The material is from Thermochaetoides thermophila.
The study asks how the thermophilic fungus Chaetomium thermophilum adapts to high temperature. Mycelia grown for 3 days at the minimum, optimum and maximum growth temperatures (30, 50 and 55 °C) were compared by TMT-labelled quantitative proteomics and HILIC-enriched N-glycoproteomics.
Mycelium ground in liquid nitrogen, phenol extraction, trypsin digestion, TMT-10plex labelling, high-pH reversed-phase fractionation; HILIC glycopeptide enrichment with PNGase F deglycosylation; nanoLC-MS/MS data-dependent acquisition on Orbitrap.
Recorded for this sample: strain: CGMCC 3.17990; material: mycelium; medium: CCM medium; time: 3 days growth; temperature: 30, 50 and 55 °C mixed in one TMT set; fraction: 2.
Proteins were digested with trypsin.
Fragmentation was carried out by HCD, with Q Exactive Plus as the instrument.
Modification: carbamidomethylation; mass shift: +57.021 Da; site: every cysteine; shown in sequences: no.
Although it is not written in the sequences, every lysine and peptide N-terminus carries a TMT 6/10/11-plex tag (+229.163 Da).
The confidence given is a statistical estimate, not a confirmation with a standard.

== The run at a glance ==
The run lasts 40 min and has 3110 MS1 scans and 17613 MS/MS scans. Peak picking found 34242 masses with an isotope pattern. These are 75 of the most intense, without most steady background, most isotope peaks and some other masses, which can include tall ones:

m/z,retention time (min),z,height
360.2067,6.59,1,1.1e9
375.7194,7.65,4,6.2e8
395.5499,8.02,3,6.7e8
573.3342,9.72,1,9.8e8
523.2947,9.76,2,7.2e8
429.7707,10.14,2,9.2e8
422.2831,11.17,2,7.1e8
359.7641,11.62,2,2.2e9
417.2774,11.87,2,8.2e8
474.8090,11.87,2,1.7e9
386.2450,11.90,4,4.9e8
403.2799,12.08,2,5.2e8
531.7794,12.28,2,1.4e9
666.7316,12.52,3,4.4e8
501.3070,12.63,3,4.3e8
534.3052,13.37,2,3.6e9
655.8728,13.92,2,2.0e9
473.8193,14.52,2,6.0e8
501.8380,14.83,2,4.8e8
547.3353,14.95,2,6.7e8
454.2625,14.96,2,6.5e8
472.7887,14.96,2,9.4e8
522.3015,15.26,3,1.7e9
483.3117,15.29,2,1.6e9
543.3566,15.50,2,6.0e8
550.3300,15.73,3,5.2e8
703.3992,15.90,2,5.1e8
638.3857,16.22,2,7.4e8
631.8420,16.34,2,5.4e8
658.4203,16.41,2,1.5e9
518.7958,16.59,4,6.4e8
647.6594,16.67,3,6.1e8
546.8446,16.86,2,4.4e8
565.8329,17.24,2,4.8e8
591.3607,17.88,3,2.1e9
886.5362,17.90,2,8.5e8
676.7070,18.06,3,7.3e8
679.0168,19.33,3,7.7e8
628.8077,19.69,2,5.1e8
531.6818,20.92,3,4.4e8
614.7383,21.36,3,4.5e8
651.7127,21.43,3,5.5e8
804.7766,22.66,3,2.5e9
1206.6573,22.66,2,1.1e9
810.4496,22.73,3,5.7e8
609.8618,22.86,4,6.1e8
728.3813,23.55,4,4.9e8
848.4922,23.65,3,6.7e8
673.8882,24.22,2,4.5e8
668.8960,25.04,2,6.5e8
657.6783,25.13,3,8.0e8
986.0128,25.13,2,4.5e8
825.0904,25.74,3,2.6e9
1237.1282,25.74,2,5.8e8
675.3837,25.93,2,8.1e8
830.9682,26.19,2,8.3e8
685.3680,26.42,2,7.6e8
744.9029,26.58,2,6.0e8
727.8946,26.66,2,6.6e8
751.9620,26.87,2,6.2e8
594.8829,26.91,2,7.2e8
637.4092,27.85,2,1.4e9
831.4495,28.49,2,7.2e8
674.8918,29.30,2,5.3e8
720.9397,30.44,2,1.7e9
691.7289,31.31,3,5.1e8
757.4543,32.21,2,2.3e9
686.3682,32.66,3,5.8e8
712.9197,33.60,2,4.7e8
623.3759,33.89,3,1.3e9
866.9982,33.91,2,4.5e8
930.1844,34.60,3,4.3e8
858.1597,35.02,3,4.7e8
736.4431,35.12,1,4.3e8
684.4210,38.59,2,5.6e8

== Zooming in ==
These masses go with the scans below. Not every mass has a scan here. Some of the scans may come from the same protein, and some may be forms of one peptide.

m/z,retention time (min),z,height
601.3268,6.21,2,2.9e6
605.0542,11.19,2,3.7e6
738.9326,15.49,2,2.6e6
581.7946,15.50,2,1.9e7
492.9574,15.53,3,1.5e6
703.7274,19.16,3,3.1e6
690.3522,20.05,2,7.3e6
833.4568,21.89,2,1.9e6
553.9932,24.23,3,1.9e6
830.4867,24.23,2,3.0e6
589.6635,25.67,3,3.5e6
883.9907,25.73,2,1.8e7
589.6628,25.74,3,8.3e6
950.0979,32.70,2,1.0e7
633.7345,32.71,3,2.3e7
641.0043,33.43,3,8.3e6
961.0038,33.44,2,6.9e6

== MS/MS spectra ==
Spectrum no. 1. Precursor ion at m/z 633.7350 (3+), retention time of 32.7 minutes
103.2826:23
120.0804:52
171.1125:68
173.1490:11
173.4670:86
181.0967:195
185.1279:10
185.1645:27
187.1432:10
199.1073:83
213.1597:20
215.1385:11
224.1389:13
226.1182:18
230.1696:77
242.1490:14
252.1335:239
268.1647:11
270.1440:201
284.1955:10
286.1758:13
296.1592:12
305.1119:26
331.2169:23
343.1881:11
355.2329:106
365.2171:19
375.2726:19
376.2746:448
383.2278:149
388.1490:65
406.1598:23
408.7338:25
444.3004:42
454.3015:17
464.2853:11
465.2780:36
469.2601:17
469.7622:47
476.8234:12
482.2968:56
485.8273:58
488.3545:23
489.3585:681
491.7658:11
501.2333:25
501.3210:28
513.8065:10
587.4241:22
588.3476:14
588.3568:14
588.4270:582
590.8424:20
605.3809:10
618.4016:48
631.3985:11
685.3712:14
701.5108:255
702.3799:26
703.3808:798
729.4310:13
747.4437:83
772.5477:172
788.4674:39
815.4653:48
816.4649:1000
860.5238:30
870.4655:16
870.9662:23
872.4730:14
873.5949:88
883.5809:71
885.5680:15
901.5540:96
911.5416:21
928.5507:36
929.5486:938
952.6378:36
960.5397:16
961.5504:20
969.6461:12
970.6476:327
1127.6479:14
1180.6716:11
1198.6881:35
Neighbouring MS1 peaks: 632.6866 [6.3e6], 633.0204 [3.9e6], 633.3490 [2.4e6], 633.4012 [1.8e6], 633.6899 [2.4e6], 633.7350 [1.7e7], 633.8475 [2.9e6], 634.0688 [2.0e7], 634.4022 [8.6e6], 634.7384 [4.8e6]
Ions assigned: 376.2746 y1 +K, 489.3585 y2 +I, 588.4270 y3 +V, 701.5108 y4 +I, 772.5477 y5 +A, 873.5949 y6 +T, 970.6476 y7 +P, 485.8273 y7++, 331.2169 b1 +T, 444.3004 b2 +L, 501.3210 b3 +G, 588.3568 b4 +S, 703.3808 b5 +D, 816.4649 b6 +L, 929.5486 b7 +I, 1127.6479 b9 +PT, 1198.6881 b10 +A, 952.6378 y7-H2O, 476.8234 y7-H2O++, 685.3712 b5-H2O, 911.5416 b7-H2O, 1180.6716 b10-H2O, 788.4674 a6, 901.5540 a7, 171.1125 int LG, 181.0967 int PT-H2O, 185.1279 int AI, 185.1645 int IV-CO, 199.1073 int PT, 213.1597 int IV, 252.1335 int PTA-H2O, 268.1647 int TAI-H2O, 270.1440 int PTA, 284.1955 int AIV, 286.1758 int TAI, 383.2278 int IPTA, 482.2968 int PTAIV, 230.1696 intact tag
Ranking:
#1 TLGSDLIPTAIVIK (prob. 99%)

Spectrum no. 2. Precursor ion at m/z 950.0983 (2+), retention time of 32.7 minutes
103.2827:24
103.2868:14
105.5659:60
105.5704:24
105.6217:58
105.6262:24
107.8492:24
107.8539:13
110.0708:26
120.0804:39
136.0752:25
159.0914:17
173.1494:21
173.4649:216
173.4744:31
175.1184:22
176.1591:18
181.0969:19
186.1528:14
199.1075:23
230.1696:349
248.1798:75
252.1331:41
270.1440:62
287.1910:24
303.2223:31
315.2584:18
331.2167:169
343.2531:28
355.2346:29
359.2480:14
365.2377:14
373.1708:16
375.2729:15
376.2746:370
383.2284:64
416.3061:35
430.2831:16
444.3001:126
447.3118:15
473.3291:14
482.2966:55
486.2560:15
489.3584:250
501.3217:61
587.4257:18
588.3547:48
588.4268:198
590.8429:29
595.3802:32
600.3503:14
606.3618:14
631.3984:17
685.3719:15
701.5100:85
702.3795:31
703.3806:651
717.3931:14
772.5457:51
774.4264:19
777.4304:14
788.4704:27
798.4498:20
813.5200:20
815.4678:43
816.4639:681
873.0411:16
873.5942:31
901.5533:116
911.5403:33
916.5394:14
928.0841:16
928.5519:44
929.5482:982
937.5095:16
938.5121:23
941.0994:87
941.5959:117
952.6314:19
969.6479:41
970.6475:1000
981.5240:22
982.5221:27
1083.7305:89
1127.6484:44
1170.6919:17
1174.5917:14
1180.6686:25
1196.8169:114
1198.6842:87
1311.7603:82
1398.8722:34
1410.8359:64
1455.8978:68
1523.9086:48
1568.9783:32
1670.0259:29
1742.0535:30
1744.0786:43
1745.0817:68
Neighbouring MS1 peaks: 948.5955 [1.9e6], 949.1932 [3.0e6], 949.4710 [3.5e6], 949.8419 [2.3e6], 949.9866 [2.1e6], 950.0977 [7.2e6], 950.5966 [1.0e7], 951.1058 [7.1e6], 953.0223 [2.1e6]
The same neutral mass as scan 1, at another charge and at about the same time. Shared peaks include that scan's b10, y1, y2, y3, y4, y5, y6 and y7.
Ions assigned: 376.2746 y1 +K, 489.3584 y2 +I, 588.4268 y3 +V, 701.5100 y4 +I, 772.5457 y5 +A, 873.5942 y6 +T, 970.6475 y7 +P, 1083.7305 y8 +I, 1196.8169 y9 +L, 1398.8722 y11 +SD, 1455.8978 y12 +G, 1568.9783 y13 +L, 331.2167 b1 +T, 444.3001 b2 +L, 501.3217 b3 +G, 588.3547 b4 +S, 703.3806 b5 +D, 816.4639 b6 +L, 929.5482 b7 +I, 1127.6484 b9 +PT, 1198.6842 b10 +A, 1311.7603 b11 +I, 1410.8359 b12 +V, 1523.9086 b13 +I, 359.2480 y1-NH3, 952.6314 y7-H2O, 685.3719 b5-H2O, 798.4498 b6-H2O, 911.5403 b7-H2O, 1180.6686 b10-H2O, 303.2223 a1, 416.3061 a2, 473.3291 a3, 788.4704 a6, 901.5533 a7, 1170.6919 a10, 941.0994 prec-H2O++, 181.0969 int PT-H2O, 199.1075 int PT, 252.1331 int PTA-H2O, 270.1440 int PTA, 373.1708 int LGSD, 383.2284 int IPTA, 482.2966 int PTAIV, 595.3802 int PTAIVI, 230.1696 intact tag, 941.5959 prec-H2O++ iso1
Ranking:
#1 TLGSDLIPTAIVIK (prob. 99%)

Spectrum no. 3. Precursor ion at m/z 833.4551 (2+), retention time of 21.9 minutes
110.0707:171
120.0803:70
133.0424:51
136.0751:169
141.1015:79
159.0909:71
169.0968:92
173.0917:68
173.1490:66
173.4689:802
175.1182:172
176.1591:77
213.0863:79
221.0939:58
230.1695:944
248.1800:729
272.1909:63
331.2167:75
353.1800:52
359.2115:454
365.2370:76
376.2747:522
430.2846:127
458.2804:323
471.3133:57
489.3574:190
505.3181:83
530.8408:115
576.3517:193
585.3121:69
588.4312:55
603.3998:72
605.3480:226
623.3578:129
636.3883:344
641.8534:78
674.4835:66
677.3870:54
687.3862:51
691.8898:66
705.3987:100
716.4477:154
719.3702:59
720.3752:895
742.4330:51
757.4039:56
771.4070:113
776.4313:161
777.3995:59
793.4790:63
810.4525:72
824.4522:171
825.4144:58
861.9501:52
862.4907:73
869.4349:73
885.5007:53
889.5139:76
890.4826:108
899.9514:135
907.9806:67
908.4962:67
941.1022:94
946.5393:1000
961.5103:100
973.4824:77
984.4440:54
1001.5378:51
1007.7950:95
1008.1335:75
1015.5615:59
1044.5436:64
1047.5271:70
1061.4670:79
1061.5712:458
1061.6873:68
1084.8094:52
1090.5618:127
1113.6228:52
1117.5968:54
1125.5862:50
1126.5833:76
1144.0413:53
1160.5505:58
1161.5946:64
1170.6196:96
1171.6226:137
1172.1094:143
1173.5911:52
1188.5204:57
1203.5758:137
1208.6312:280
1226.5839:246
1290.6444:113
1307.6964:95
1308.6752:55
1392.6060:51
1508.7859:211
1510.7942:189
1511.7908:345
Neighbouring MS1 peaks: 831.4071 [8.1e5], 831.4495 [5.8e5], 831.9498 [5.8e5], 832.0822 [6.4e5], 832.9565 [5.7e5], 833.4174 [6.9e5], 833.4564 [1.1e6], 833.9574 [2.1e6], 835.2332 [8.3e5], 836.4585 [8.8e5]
Ions assigned: 376.2747 y1 +K, 505.3181 y2 +E, 576.3517 y3 +A, 705.3987 y4 +E, 776.4313 y5 +A, 889.5139 y6 +I, 946.5393 y7 +G, 1061.5712 y8 +N[Deamidated], 1208.6312 y9 +F, 1307.6964 y10 +V, 359.2115 b1 +E, 458.2804 b2 +V, 605.3480 b3 +F, 720.3752 b4 +N[Deamidated], 777.3995 b5 +G, 890.4826 b6 +I, 961.5103 b7 +A, 1090.5618 b8 +E, 1161.5946 b9 +A, 1290.6444 b10 +E, 687.3862 y4-H2O, 1044.5436 y8-NH3, 331.2167 a1, 430.2846 a2, 862.4907 a6, 824.4522 prec-H2O++, 120.0803 imm. F, 230.1695 intact tag
Ranking:
#1 EVFN[Deamidated]GIAEAEK (prob. 99%)

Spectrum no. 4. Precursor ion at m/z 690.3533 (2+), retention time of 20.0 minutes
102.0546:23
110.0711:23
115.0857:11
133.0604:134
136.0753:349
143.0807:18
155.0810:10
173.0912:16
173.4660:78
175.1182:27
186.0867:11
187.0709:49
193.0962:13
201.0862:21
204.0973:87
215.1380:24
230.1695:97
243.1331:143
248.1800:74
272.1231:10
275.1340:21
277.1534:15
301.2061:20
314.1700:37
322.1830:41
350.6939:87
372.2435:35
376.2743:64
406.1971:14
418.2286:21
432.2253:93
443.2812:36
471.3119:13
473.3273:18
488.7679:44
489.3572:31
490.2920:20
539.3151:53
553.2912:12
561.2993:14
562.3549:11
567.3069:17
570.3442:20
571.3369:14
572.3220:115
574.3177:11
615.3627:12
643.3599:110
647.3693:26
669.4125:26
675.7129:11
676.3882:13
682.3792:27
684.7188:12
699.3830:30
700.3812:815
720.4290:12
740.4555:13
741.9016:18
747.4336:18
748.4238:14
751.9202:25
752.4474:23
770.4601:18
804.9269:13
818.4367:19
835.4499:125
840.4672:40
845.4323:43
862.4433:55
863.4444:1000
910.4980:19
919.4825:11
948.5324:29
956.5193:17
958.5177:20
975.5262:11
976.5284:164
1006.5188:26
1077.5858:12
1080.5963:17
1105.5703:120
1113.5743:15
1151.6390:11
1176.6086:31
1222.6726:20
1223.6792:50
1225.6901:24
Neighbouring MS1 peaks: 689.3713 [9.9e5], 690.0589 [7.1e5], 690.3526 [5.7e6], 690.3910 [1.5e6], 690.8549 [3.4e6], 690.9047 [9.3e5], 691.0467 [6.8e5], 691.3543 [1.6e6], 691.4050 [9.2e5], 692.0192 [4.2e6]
Ions assigned: 133.0604 y1 +N, 204.0973 y2 +A, 275.1340 y3 +A, 301.2061 b1 +A, 372.2435 b2 +A, 443.2812 b3 +A, 572.3220 b4 +E, 643.3599 b5 +A, 700.3812 b6 +G, 863.4444 b7 +Y, 976.5284 b8 +L, 1105.5703 b9 +E, 1176.6086 b10 +A, 186.0867 y2-H2O, 187.0709 y2-NH3, 845.4323 b7-H2O, 958.5177 b8-H2O, 615.3627 a5, 835.4499 a7, 948.5324 a8, 115.0857 int AA-CO, 143.0807 int AA, 173.0912 int AE-CO, 201.0862 int AE, 215.1380 int LE-CO, 243.1331 int LE, 272.1231 int AAE, 277.1534 int YL, 314.1700 int LEA, 406.1971 int YLE, 102.0546 imm. E, 136.0753 imm. Y, 230.1695 intact tag
Ranking:
#1 AAAEAGYLEAAN (prob. 99%)

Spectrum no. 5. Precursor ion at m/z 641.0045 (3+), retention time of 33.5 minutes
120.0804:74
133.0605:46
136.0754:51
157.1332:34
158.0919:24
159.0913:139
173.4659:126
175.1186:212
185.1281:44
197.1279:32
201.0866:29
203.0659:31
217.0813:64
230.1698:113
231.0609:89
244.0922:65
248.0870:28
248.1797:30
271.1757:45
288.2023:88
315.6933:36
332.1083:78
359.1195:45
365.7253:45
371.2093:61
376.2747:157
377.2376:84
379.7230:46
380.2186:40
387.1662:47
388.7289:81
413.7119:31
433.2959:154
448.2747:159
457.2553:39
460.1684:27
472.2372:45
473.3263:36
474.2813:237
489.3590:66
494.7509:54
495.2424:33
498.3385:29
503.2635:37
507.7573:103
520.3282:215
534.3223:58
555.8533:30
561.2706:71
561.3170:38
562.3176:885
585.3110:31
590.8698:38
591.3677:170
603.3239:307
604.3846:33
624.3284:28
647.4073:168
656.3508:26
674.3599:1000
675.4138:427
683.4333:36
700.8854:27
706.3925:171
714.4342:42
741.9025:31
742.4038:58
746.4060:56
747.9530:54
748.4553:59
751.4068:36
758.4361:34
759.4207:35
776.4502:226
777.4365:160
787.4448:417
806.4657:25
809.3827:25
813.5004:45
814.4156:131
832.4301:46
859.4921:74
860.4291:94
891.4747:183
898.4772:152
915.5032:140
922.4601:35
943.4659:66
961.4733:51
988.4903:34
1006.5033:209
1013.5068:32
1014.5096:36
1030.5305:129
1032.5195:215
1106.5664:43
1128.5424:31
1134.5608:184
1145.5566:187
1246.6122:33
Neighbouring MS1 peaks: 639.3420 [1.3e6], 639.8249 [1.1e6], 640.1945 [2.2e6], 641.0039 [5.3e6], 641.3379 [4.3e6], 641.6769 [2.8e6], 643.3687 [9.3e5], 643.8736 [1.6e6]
Ions assigned: 175.1186 y1 +R, 288.2023 y2 +I, 474.2813 y3 +W, 603.3239 y4 +E, 674.3599 y5 +A, 787.4448 y6 +L, 915.5032 y7 +Q, 1030.5305 y8 +D, 1145.5566 y9 +D, 1246.6122 y10 +T, 377.2376 b1 +F, 448.2747 b2 +A, 562.3176 b3 +N, 776.4502 b5 +LT, 891.4747 b6 +D, 1006.5033 b7 +D, 1134.5608 b8 +Q, 158.0919 y1-NH3, 271.1757 y2-NH3, 457.2553 y3-NH3, 585.3110 y4-H2O, 656.3508 y5-H2O, 898.4772 y7-NH3, 1013.5068 y8-NH3, 758.4361 b5-H2O, 759.4207 b5-NH3, 988.4903 b7-H2O, 534.3223 a3, 748.4553 a5, 1106.5664 a8, 157.1332 int LA-CO, 185.1281 int LA, 201.0866 int AE, 203.0659 int DD-CO, 217.0813 int TD, 231.0609 int DD, 244.0922 int DQ, 332.1083 int TDD, 359.1195 int DDQ, 387.1662 int AEW, 460.1684 int TDDQ, 120.0804 imm. F, 159.0913 imm. W, 230.1698 intact tag, 1014.5096 y8-NH3 iso1
Ranking:
#1 FANLTDDQLAEWIR (prob. 99%)

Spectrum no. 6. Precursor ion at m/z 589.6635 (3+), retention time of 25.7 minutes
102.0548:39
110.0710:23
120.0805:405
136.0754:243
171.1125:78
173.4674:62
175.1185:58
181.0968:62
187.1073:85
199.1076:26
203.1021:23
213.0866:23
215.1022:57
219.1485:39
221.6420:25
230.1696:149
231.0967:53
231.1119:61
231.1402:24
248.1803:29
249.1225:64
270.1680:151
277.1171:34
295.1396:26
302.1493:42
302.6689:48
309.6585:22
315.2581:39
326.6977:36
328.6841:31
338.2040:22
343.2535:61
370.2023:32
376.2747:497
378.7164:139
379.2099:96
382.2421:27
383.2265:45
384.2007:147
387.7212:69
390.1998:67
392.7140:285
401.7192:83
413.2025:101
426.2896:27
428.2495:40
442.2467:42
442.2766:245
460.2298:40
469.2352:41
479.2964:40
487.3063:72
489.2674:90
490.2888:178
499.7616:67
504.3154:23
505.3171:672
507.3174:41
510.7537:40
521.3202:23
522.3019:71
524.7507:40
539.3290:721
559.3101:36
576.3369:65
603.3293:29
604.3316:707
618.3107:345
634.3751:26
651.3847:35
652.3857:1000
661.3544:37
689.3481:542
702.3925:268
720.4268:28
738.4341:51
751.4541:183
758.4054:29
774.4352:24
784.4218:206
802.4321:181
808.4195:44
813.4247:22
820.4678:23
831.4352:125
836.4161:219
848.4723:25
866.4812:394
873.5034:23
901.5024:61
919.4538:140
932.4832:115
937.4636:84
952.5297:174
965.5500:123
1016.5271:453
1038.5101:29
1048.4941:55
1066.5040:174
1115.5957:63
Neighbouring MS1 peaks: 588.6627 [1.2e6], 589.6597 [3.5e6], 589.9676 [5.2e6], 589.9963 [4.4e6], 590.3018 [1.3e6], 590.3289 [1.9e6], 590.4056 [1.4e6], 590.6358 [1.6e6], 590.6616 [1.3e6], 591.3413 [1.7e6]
Ions assigned: 376.2747 y1 +K, 505.3171 y2 +E, 652.3857 y3 +F, 326.6977 y3++, 751.4541 y4 +V, 866.4812 y5 +D, 965.5500 y6 +V, 343.2535 b1 +I, 490.2888 b2 +M[Oxidation], 604.3316 b3 +N, 802.4321 b5 +PT, 901.5024 b6 +V, 1016.5271 b7 +D, 1115.5957 b8 +V, 487.3063 y2-H2O, 634.3751 y3-H2O, 848.4723 y5-H2O, 426.2896 b2-CH4SO, 738.4341 b5-CH4SO, 784.4218 b5-H2O, 952.5297 b7-CH4SO, 315.2581 a1, 576.3369 a3, 774.4352 a5, 873.5034 a6, 171.1125 int PT-CO, 181.0968 int PT-H2O, 187.1073 int VD-CO, 199.1076 int PT, 215.1022 int VD, 249.1225 int FE-CO, 277.1171 int FE, 413.2025 int PTVD, 102.0548 imm. E, 120.0805 imm. F, 230.1696 intact tag
Ranking:
#1 IM[Oxidation]NPTVDVFEK (prob. 99%)

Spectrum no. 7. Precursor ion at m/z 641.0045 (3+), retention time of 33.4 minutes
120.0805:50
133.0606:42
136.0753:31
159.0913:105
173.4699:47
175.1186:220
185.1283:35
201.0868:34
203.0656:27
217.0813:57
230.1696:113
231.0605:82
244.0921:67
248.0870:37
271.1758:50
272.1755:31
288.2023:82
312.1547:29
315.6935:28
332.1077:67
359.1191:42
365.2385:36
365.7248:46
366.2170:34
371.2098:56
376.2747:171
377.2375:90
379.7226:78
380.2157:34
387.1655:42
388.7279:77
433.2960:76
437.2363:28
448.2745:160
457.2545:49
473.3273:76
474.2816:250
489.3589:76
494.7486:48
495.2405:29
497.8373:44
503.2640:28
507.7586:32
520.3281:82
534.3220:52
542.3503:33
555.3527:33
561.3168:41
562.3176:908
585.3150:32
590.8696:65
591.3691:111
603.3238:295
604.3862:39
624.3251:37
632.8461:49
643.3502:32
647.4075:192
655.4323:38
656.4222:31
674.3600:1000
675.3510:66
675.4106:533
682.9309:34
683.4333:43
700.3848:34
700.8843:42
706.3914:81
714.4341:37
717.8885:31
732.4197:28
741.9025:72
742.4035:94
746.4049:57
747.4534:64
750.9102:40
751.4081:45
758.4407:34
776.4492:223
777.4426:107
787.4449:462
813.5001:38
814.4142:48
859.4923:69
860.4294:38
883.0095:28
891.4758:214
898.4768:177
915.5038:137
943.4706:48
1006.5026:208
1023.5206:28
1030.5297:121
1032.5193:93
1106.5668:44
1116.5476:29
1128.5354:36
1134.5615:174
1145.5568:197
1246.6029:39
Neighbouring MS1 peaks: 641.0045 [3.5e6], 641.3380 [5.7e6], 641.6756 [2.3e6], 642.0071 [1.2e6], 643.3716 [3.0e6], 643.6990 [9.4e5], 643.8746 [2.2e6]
Same precursor as scan 5 and at about the same time. The peaks in common include that scan's y3, y4, y5, y6, y7, y8, y9 and y10.
Ions assigned: 175.1186 y1 +R, 288.2023 y2 +I, 474.2816 y3 +W, 603.3238 y4 +E, 674.3600 y5 +A, 787.4449 y6 +L, 915.5038 y7 +Q, 1030.5297 y8 +D, 1145.5568 y9 +D, 1246.6029 y10 +T, 377.2375 b1 +F, 448.2745 b2 +A, 562.3176 b3 +N, 776.4492 b5 +LT, 891.4758 b6 +D, 1006.5026 b7 +D, 1134.5615 b8 +Q, 271.1758 y2-NH3, 457.2545 y3-NH3, 585.3150 y4-H2O, 898.4768 y7-NH3, 1128.5354 y9-NH3, 758.4407 b5-H2O, 1116.5476 b8-H2O, 534.3220 a3, 1106.5668 a8, 185.1283 int LA, 201.0868 int AE, 203.0656 int DD-CO, 217.0813 int TD, 231.0605 int DD, 244.0921 int DQ, 332.1077 int TDD, 359.1191 int DDQ, 387.1655 int AEW, 120.0805 imm. F, 159.0913 imm. W, 230.1696 intact tag
Ranking:
#1 FANLTDDQLAEWIR (prob. 99%)

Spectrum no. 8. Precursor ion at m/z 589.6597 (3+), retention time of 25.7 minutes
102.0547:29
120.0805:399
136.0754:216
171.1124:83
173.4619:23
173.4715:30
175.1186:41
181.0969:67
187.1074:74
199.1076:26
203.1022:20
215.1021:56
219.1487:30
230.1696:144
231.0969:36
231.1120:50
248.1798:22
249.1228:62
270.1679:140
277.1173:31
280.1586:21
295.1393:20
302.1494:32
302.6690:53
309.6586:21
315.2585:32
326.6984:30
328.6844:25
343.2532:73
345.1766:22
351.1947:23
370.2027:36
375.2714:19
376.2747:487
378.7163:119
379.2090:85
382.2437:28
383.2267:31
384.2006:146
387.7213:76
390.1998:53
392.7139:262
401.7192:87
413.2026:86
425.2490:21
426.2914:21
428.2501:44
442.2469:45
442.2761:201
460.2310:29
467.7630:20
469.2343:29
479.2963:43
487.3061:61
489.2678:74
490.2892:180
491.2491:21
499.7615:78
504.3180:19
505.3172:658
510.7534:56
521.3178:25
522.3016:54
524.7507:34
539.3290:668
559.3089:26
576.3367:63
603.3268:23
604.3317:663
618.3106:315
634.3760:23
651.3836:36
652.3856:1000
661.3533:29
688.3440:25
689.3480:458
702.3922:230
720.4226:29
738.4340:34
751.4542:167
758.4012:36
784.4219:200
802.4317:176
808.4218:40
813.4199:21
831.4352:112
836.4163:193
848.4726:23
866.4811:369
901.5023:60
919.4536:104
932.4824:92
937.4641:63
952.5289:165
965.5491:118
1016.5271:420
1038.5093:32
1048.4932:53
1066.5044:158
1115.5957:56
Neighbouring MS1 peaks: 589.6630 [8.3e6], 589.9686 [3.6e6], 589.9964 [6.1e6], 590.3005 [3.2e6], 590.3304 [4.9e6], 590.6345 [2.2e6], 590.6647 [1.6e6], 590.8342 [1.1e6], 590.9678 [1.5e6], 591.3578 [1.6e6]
Same precursor as scan 6 and at about the same time. Shared peaks include that scan's b8, y1, y2, y3, y3++, y4, y5 and y6.
Ions assigned: 376.2747 y1 +K, 505.3172 y2 +E, 652.3856 y3 +F, 326.6984 y3++, 751.4542 y4 +V, 866.4811 y5 +D, 965.5491 y6 +V, 343.2532 b1 +I, 490.2892 b2 +M[Oxidation], 604.3317 b3 +N, 802.4317 b5 +PT, 901.5023 b6 +V, 1016.5271 b7 +D, 1115.5957 b8 +V, 487.3061 y2-H2O, 634.3760 y3-H2O, 848.4726 y5-H2O, 426.2914 b2-CH4SO, 738.4340 b5-CH4SO, 784.4219 b5-H2O, 952.5289 b7-CH4SO, 315.2585 a1, 576.3367 a3, 171.1124 int PT-CO, 181.0969 int PT-H2O, 187.1074 int VD-CO, 199.1076 int PT, 215.1021 int VD, 249.1228 int FE-CO, 277.1173 int FE, 413.2026 int PTVD, 102.0547 imm. E, 120.0805 imm. F, 230.1696 intact tag
Ranking:
#1 IM[Oxidation]NPTVDVFEK (prob. 99%)

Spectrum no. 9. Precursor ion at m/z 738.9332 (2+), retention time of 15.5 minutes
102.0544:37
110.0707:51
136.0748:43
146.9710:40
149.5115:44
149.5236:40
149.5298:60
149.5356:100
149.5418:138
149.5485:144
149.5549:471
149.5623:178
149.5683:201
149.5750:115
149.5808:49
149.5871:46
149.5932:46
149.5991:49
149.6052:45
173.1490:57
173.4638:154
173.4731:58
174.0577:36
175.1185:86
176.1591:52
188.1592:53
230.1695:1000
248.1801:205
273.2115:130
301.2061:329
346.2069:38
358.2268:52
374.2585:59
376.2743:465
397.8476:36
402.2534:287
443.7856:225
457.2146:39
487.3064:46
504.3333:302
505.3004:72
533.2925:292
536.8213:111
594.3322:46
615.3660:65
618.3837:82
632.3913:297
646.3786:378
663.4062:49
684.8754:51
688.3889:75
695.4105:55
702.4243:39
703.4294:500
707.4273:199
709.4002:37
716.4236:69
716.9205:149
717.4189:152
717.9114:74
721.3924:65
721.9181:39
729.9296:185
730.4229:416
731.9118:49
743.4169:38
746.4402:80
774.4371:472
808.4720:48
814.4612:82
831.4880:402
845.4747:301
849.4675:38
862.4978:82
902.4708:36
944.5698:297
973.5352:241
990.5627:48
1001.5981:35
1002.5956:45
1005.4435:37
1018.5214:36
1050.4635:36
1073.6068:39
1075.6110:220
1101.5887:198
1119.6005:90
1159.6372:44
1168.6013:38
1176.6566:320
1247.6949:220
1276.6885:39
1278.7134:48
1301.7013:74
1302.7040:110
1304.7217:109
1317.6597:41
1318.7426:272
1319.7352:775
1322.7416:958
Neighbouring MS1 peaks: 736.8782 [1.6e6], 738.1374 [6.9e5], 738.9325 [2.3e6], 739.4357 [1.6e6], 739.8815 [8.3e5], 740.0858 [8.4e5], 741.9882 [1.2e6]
Ions assigned: 376.2743 y1 +K, 504.3333 y2 +Q, 632.3913 y3 +Q, 703.4294 y4 +A, 831.4880 y5 +Q, 944.5698 y6 +L, 1075.6110 y7 +M, 1176.6566 y8 +T, 301.2061 b1 +A, 402.2534 b2 +T, 533.2925 b3 +M, 646.3786 b4 +L, 774.4371 b5 +Q, 845.4747 b6 +A, 973.5352 b7 +Q, 1101.5887 b8 +Q, 487.3064 y2-NH3, 615.3660 y3-NH3, 814.4612 y5-NH3, 1159.6372 y8-NH3, 273.2115 a1, 374.2585 a2, 505.3004 a3, 618.3837 a4, 746.4402 a5, 729.9296 prec-H2O++, 730.4229 prec-NH3++, 230.1695 intact tag
Ranking:
#1 ATMLQAQQK (prob. 99%)

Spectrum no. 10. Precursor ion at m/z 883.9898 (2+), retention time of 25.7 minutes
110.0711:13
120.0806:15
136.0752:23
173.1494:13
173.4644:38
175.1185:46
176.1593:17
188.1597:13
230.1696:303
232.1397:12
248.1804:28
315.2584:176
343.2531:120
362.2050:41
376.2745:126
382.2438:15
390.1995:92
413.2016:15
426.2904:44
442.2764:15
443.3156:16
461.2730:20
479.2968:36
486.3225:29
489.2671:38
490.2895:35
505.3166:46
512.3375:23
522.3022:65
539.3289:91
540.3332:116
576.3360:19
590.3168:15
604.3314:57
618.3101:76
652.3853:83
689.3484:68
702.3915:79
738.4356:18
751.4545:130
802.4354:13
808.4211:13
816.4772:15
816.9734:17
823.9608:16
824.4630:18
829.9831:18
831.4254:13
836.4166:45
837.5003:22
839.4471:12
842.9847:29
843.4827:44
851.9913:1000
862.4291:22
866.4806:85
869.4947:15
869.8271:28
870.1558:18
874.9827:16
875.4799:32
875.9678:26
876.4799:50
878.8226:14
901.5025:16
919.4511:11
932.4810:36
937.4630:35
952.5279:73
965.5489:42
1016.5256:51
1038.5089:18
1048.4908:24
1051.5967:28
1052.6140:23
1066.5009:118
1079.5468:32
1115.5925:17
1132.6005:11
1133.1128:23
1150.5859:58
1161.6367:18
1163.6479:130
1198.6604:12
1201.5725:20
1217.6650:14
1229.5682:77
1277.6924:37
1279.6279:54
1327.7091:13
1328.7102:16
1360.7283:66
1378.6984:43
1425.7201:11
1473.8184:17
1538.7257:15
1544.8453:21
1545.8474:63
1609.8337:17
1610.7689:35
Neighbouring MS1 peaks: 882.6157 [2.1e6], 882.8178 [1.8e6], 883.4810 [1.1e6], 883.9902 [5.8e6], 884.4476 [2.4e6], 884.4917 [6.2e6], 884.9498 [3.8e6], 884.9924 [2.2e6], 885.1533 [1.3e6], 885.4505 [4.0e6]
Same neutral mass as scan 6, at another charge and at about the same time. Recurring here: scan 6's b7, b8, y1, y2, y3, y4, y5 and y6.
Ions assigned: 376.2745 y1 +K, 505.3166 y2 +E, 652.3853 y3 +F, 751.4545 y4 +V, 866.4806 y5 +D, 965.5489 y6 +V, 1163.6479 y8 +PT, 1277.6924 y9 +N, 343.2531 b1 +I, 490.2895 b2 +M[Oxidation], 604.3314 b3 +N, 802.4354 b5 +PT, 901.5025 b6 +V, 1016.5256 b7 +D, 1115.5925 b8 +V, 1360.7283 y10-CH4SO, 426.2904 b2-CH4SO, 540.3332 b3-CH4SO, 738.4356 b5-CH4SO, 837.5003 b6-CH4SO, 952.5279 b7-CH4SO, 1051.5967 b8-CH4SO, 1198.6604 b9-CH4SO, 1327.7091 b10-CH4SO, 315.2584 a1, 576.3360 a3, 851.9913 prec-CH4SO++, 874.9827 prec-H2O++, 875.4799 prec-NH3++, 413.2016 int PTVD, 120.0806 imm. F, 230.1696 intact tag, 1328.7102 b10-CH4SO iso1
Ranking:
#1 IM[Oxidation]NPTVDVFEK (prob. 99%)

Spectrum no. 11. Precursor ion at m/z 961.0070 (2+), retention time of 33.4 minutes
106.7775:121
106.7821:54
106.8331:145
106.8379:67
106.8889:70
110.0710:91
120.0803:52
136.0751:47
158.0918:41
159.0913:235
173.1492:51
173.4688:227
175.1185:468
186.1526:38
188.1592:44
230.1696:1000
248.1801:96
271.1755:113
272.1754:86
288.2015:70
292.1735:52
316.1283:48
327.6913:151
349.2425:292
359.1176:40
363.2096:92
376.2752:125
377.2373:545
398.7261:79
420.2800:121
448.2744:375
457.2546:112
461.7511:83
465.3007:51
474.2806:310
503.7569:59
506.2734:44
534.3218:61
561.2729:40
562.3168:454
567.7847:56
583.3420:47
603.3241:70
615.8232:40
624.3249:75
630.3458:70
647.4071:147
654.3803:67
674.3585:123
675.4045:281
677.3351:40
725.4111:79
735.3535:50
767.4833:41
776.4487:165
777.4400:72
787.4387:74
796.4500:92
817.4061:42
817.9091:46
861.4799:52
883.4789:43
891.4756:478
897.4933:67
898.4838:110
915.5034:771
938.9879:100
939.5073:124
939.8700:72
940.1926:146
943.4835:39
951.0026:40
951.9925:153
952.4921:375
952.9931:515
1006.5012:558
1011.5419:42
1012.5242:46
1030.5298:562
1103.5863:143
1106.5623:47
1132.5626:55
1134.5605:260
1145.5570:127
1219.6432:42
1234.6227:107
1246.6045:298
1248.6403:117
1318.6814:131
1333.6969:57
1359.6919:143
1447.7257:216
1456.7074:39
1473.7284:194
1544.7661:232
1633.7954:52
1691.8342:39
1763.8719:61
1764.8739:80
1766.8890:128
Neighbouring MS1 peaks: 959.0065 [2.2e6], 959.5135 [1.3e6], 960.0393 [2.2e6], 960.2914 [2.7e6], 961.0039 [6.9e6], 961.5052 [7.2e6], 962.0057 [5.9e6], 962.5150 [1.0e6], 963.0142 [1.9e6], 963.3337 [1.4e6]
The same neutral mass as scan 5, in a different charge state and at about the same time. Recurring here: that scan's y3, y4, y5, y6, y7, y8, y9 and y10.
Ions assigned: 175.1185 y1 +R, 288.2015 y2 +I, 474.2806 y3 +W, 603.3241 y4 +E, 674.3585 y5 +A, 787.4387 y6 +L, 915.5034 y7 +Q, 1030.5298 y8 +D, 1145.5570 y9 +D, 1246.6045 y10 +T, 1359.6919 y11 +L, 1473.7284 y12 +N, 1544.7661 y13 +A, 377.2373 b1 +F, 448.2744 b2 +A, 562.3168 b3 +N, 675.4045 b4 +L, 776.4487 b5 +T, 891.4756 b6 +D, 1006.5012 b7 +D, 1134.5605 b8 +Q, 1318.6814 b10 +LA, 1447.7257 b11 +E, 1633.7954 b12 +W, 158.0918 y1-NH3, 271.1755 y2-NH3, 457.2546 y3-NH3, 897.4933 y7-H2O, 898.4838 y7-NH3, 1012.5242 y8-H2O, 1456.7074 y12-NH3, 349.2425 a1, 420.2800 a2, 534.3218 a3, 647.4071 a4, 1106.5623 a8, 951.9925 prec-H2O++, 952.4921 prec-NH3++, 316.1283 int EW, 359.1176 int DDQ, 120.0803 imm. F, 159.0913 imm. W, 230.1696 intact tag, 952.9931 prec-NH3++ iso1
Ranking:
#1 FANLTDDQLAEWIR (prob. 99%)

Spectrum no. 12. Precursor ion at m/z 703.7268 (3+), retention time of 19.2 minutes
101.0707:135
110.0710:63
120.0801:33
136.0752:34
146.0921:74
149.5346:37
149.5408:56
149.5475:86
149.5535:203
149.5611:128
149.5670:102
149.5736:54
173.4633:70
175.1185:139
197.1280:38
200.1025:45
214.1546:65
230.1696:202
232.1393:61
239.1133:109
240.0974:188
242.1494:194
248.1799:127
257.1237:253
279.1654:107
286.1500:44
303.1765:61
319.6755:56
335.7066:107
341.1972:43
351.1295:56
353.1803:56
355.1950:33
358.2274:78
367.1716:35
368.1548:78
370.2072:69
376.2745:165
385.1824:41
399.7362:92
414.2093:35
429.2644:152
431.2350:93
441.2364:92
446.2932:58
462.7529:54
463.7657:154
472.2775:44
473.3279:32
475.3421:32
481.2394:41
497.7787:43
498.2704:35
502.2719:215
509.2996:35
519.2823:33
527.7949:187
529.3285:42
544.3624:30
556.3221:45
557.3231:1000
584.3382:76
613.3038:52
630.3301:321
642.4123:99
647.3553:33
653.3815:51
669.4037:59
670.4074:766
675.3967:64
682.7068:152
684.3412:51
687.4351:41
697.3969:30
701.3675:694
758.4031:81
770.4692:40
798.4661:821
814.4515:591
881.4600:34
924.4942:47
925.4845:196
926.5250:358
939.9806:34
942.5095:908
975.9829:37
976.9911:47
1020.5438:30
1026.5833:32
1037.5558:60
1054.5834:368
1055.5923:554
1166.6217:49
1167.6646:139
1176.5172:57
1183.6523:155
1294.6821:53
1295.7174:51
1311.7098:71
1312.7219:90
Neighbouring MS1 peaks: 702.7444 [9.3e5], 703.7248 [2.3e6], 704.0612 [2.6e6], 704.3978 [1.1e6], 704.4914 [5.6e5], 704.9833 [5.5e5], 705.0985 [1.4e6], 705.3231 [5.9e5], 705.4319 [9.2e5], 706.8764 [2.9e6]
Ions assigned: 175.1185 y1 +R, 303.1765 y2 +Q, 431.2350 y3 +Q, 502.2719 y4 +A, 630.3301 y5 +Q, 701.3675 y6 +A, 814.4515 y7 +L, 942.5095 y8 +Q, 1055.5923 y9 +I, 1183.6523 y10 +Q, 1311.7098 y11 +Q, 358.2274 b1 +Q, 429.2644 b2 +A, 557.3231 b3 +Q, 670.4074 b4 +I, 798.4661 b5 +Q, 926.5250 b6 +Q, 1054.5834 b7 +Q, 1167.6646 b8 +I, 1295.7174 b9 +Q, 286.1500 y2-NH3, 414.2093 y3-NH3, 613.3038 y5-NH3, 684.3412 y6-NH3, 925.4845 y8-NH3, 1166.6217 y10-NH3, 1294.6821 y11-NH3, 653.3815 b4-NH3, 1037.5558 b7-NH3, 529.3285 a3, 642.4123 a4, 770.4692 a5, 1026.5833 a7, 200.1025 int AQ, 214.1546 int QI-CO, 242.1494 int QI, 257.1237 int QQ, 370.2072 int QIQ, 385.1824 int QQQ, 101.0707 imm. Q, 230.1696 intact tag, 1312.7219 y11 iso1
Ranking:
#1 QAQIQQQIQLAQAQQR (prob. 99%)

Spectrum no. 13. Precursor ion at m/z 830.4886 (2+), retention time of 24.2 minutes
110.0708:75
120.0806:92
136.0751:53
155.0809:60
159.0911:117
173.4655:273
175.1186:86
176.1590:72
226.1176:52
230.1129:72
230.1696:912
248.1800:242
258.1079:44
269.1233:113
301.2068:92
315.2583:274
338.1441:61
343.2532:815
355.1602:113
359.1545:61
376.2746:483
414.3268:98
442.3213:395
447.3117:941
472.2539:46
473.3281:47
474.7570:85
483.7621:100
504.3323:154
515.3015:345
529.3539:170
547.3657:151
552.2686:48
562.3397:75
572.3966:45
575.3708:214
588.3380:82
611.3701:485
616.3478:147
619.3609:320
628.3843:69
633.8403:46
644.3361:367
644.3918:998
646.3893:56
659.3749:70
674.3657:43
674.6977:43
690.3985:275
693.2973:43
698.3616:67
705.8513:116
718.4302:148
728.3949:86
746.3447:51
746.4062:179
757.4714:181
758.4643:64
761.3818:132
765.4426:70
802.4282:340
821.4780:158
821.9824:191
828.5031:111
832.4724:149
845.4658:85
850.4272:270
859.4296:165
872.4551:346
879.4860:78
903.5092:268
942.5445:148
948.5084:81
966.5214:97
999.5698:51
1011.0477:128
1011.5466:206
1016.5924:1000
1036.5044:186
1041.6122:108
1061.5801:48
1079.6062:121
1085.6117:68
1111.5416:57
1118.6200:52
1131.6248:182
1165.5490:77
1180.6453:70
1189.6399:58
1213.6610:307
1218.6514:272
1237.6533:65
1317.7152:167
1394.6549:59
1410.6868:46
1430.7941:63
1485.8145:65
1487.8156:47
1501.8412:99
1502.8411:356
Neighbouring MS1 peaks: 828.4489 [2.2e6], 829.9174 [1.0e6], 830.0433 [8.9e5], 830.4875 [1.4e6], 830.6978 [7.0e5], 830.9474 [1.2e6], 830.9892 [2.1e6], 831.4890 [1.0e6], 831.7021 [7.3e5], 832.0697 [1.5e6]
Ions assigned: 376.2746 y1 +K, 447.3117 y2 +A, 562.3397 y3 +D, 619.3609 y4 +G, 718.4302 y5 +V, 832.4724 y6 +N, 903.5092 y7 +A, 1016.5924 y8 +L, 1131.6248 y9 +N[Deamidated], 1218.6514 y10 +S, 1317.7152 y11 +V, 343.2532 b1 +L, 442.3213 b2 +V, 529.3539 b3 +S, 757.4714 b5 +N[Deamidated]L, 828.5031 b6 +A, 942.5445 b7 +N, 1041.6122 b8 +V, 1213.6610 b10 +GD, 999.5698 y8-NH3, 315.2583 a1, 414.3268 a2, 821.4780 prec-H2O++, 230.1696 intact tag, 821.9824 prec-H2O++ iso1
Ranking:
#1 LVSN[Deamidated]LANVGDAK (prob. 99%)

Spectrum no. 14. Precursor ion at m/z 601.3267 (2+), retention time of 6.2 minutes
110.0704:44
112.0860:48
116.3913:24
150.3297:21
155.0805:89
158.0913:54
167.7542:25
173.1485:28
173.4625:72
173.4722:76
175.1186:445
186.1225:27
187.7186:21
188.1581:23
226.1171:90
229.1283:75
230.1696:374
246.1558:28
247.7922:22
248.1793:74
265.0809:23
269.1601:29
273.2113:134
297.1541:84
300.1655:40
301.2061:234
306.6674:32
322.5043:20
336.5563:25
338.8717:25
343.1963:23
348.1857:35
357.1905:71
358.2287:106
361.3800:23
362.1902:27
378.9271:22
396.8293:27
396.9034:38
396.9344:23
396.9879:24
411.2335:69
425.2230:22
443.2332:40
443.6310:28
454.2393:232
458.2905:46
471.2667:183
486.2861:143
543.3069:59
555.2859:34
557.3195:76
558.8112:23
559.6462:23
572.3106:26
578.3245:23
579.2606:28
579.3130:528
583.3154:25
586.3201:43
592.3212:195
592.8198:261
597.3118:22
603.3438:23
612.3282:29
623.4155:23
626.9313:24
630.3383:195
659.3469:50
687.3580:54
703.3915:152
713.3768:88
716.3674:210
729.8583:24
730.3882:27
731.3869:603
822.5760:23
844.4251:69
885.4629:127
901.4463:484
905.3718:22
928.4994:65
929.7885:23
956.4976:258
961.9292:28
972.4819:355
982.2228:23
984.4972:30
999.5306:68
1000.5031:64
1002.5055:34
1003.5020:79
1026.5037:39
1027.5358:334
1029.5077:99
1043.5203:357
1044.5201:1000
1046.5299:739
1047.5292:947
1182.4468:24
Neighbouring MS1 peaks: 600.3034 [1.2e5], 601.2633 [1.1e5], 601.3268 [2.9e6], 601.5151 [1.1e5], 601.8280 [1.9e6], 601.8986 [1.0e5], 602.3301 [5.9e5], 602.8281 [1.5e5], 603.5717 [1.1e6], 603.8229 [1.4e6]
Ions assigned: 175.1186 y1 +R, 246.1558 y2 +A, 471.2667 y5 +PGA, 572.3106 y6 +T, 659.3469 y7 +S, 716.3674 y8 +G, 844.4251 y9 +Q, 901.4463 y10 +G, 301.2061 b1 +A, 358.2287 b2 +G, 486.2861 b3 +Q, 543.3069 b4 +G, 630.3383 b5 +S, 731.3869 b6 +T, 885.4629 b8 +PG, 956.4976 b9 +A, 1027.5358 b10 +A, 158.0913 y1-NH3, 229.1283 y2-NH3, 300.1655 y3-NH3, 357.1905 y4-NH3, 454.2393 y5-NH3, 555.2859 y6-NH3, 612.3282 b5-H2O, 713.3768 b6-H2O, 273.2113 a1, 458.2905 a3, 703.3915 a6, 928.4994 a9, 592.3212 prec-H2O++, 155.0805 int PG, 226.1171 int PGA, 297.1541 int PGAA, 112.0860 imm. R-NH3, 230.1696 intact tag, 592.8198 prec-H2O++ iso1
Ranking:
#1 AGQGSTPGAAR (prob. 99%)

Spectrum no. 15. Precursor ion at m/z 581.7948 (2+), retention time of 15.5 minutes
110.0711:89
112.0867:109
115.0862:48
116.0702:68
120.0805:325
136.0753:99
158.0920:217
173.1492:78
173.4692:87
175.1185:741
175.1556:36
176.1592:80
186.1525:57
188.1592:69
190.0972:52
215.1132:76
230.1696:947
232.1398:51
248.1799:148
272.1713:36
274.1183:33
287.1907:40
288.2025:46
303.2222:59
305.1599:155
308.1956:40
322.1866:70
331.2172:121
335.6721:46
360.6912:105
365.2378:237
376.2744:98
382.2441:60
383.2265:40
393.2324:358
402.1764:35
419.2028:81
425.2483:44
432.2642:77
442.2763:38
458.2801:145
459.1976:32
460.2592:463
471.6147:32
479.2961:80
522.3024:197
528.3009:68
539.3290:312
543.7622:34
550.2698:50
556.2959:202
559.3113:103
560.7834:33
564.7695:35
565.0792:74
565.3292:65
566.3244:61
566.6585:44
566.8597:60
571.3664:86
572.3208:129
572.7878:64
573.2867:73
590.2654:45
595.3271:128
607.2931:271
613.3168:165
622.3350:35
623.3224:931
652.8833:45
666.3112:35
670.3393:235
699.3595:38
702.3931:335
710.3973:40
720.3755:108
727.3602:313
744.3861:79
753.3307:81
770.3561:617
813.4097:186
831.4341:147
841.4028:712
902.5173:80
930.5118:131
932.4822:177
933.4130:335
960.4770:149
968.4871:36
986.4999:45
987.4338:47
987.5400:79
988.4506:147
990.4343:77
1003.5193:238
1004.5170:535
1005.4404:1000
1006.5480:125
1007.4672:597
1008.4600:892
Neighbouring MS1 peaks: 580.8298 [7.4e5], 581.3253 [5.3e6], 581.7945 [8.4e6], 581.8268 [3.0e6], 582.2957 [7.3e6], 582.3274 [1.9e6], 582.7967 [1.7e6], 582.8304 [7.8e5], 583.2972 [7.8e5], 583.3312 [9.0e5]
Ions assigned: 175.1185 y1 +R, 322.1866 y2 +F, 550.2698 y5 +GGN, 607.2931 y6 +G, 770.3561 y7 +Y, 393.2324 b1 +Y, 556.2959 b2 +Y, 613.3168 b3 +G, 670.3393 b4 +G, 727.3602 b5 +G, 841.4028 b6 +N, 158.0920 y1-NH3, 305.1599 y2-NH3, 419.2028 y3-NH3, 590.2654 y6-NH3, 753.3307 y7-NH3, 365.2378 a1, 528.3009 a2, 699.3595 a5, 813.4097 a6, 572.7878 prec-H2O++, 573.2867 prec-NH3++, 112.0867 imm. R-NH3, 120.0805 imm. F, 136.0753 imm. Y, 230.1696 intact tag
Ranking:
#1 YYGGGNFR (prob. 99%)

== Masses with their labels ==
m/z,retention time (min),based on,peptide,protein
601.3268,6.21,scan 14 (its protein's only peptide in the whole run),AGQGSTPGAAR,UBX domain-containing protein 2 (G0S1C2) (rests on one peptide)
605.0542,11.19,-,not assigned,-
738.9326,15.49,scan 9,ATMLQAQQK,Mediator complex subunit 15 KIX domain-containing protein (G0SHL5)
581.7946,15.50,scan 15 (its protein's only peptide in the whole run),YYGGGNFR,Ubiquitin-conjugating enzyme E2 2 (G0S6R1) (rests on one peptide)
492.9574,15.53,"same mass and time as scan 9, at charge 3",ATMLQAQQK,Mediator complex subunit 15 KIX domain-containing protein (G0SHL5)
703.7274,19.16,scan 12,QAQIQQQIQLAQAQQR,Mediator complex subunit 15 KIX domain-containing protein (G0SHL5)
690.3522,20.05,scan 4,AAAEAGYLEAAN,O-acetylhomoserine aminocarboxypropyltransferase (G0S034)
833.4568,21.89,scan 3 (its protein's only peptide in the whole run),EVFN[Deamidated]GIAEAEK,Anaphase-promoting complex subunit 4 (G0S6I3) (rests on one peptide)
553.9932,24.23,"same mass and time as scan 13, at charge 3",LVSN[Deamidated]LANVGDAK,O-acetylhomoserine aminocarboxypropyltransferase (G0S034)
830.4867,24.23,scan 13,LVSN[Deamidated]LANVGDAK,O-acetylhomoserine aminocarboxypropyltransferase (G0S034)
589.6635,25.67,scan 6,IM[Oxidation]NPTVDVFEK,O-acetylhomoserine aminocarboxypropyltransferase (G0S034)
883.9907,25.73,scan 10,IM[Oxidation]NPTVDVFEK,O-acetylhomoserine aminocarboxypropyltransferase (G0S034)
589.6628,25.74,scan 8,IM[Oxidation]NPTVDVFEK,O-acetylhomoserine aminocarboxypropyltransferase (G0S034)
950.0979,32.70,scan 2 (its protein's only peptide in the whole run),TLGSDLIPTAIVIK,Uncharacterized protein (G0RYR7) (rests on one peptide)
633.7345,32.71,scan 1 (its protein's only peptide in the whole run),TLGSDLIPTAIVIK,Uncharacterized protein (G0RYR7) (rests on one peptide)
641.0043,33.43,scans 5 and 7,FANLTDDQLAEWIR,Mediator complex subunit 15 KIX domain-containing protein (G0SHL5)
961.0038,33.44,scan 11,FANLTDDQLAEWIR,Mediator complex subunit 15 KIX domain-containing protein (G0SHL5)

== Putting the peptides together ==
- Scans 4, 6, 8, 10 and 13: 3 peptides of O-acetylhomoserine aminocarboxypropyltransferase (CTHT_0008580, G0S034, Chaetomium thermophilum). These scans cover residues 60-70, 366-377 and 428-439 of its 439 residues.
- Scans 5, 7, 9, 11 and 12: 3 peptides of Mediator complex subunit 15 KIX domain-containing protein (CTHT_0070460, G0SHL5, Chaetomium thermophilum). These scans cover residues 144-159, 301-309 and 782-795 of its 1625 residues.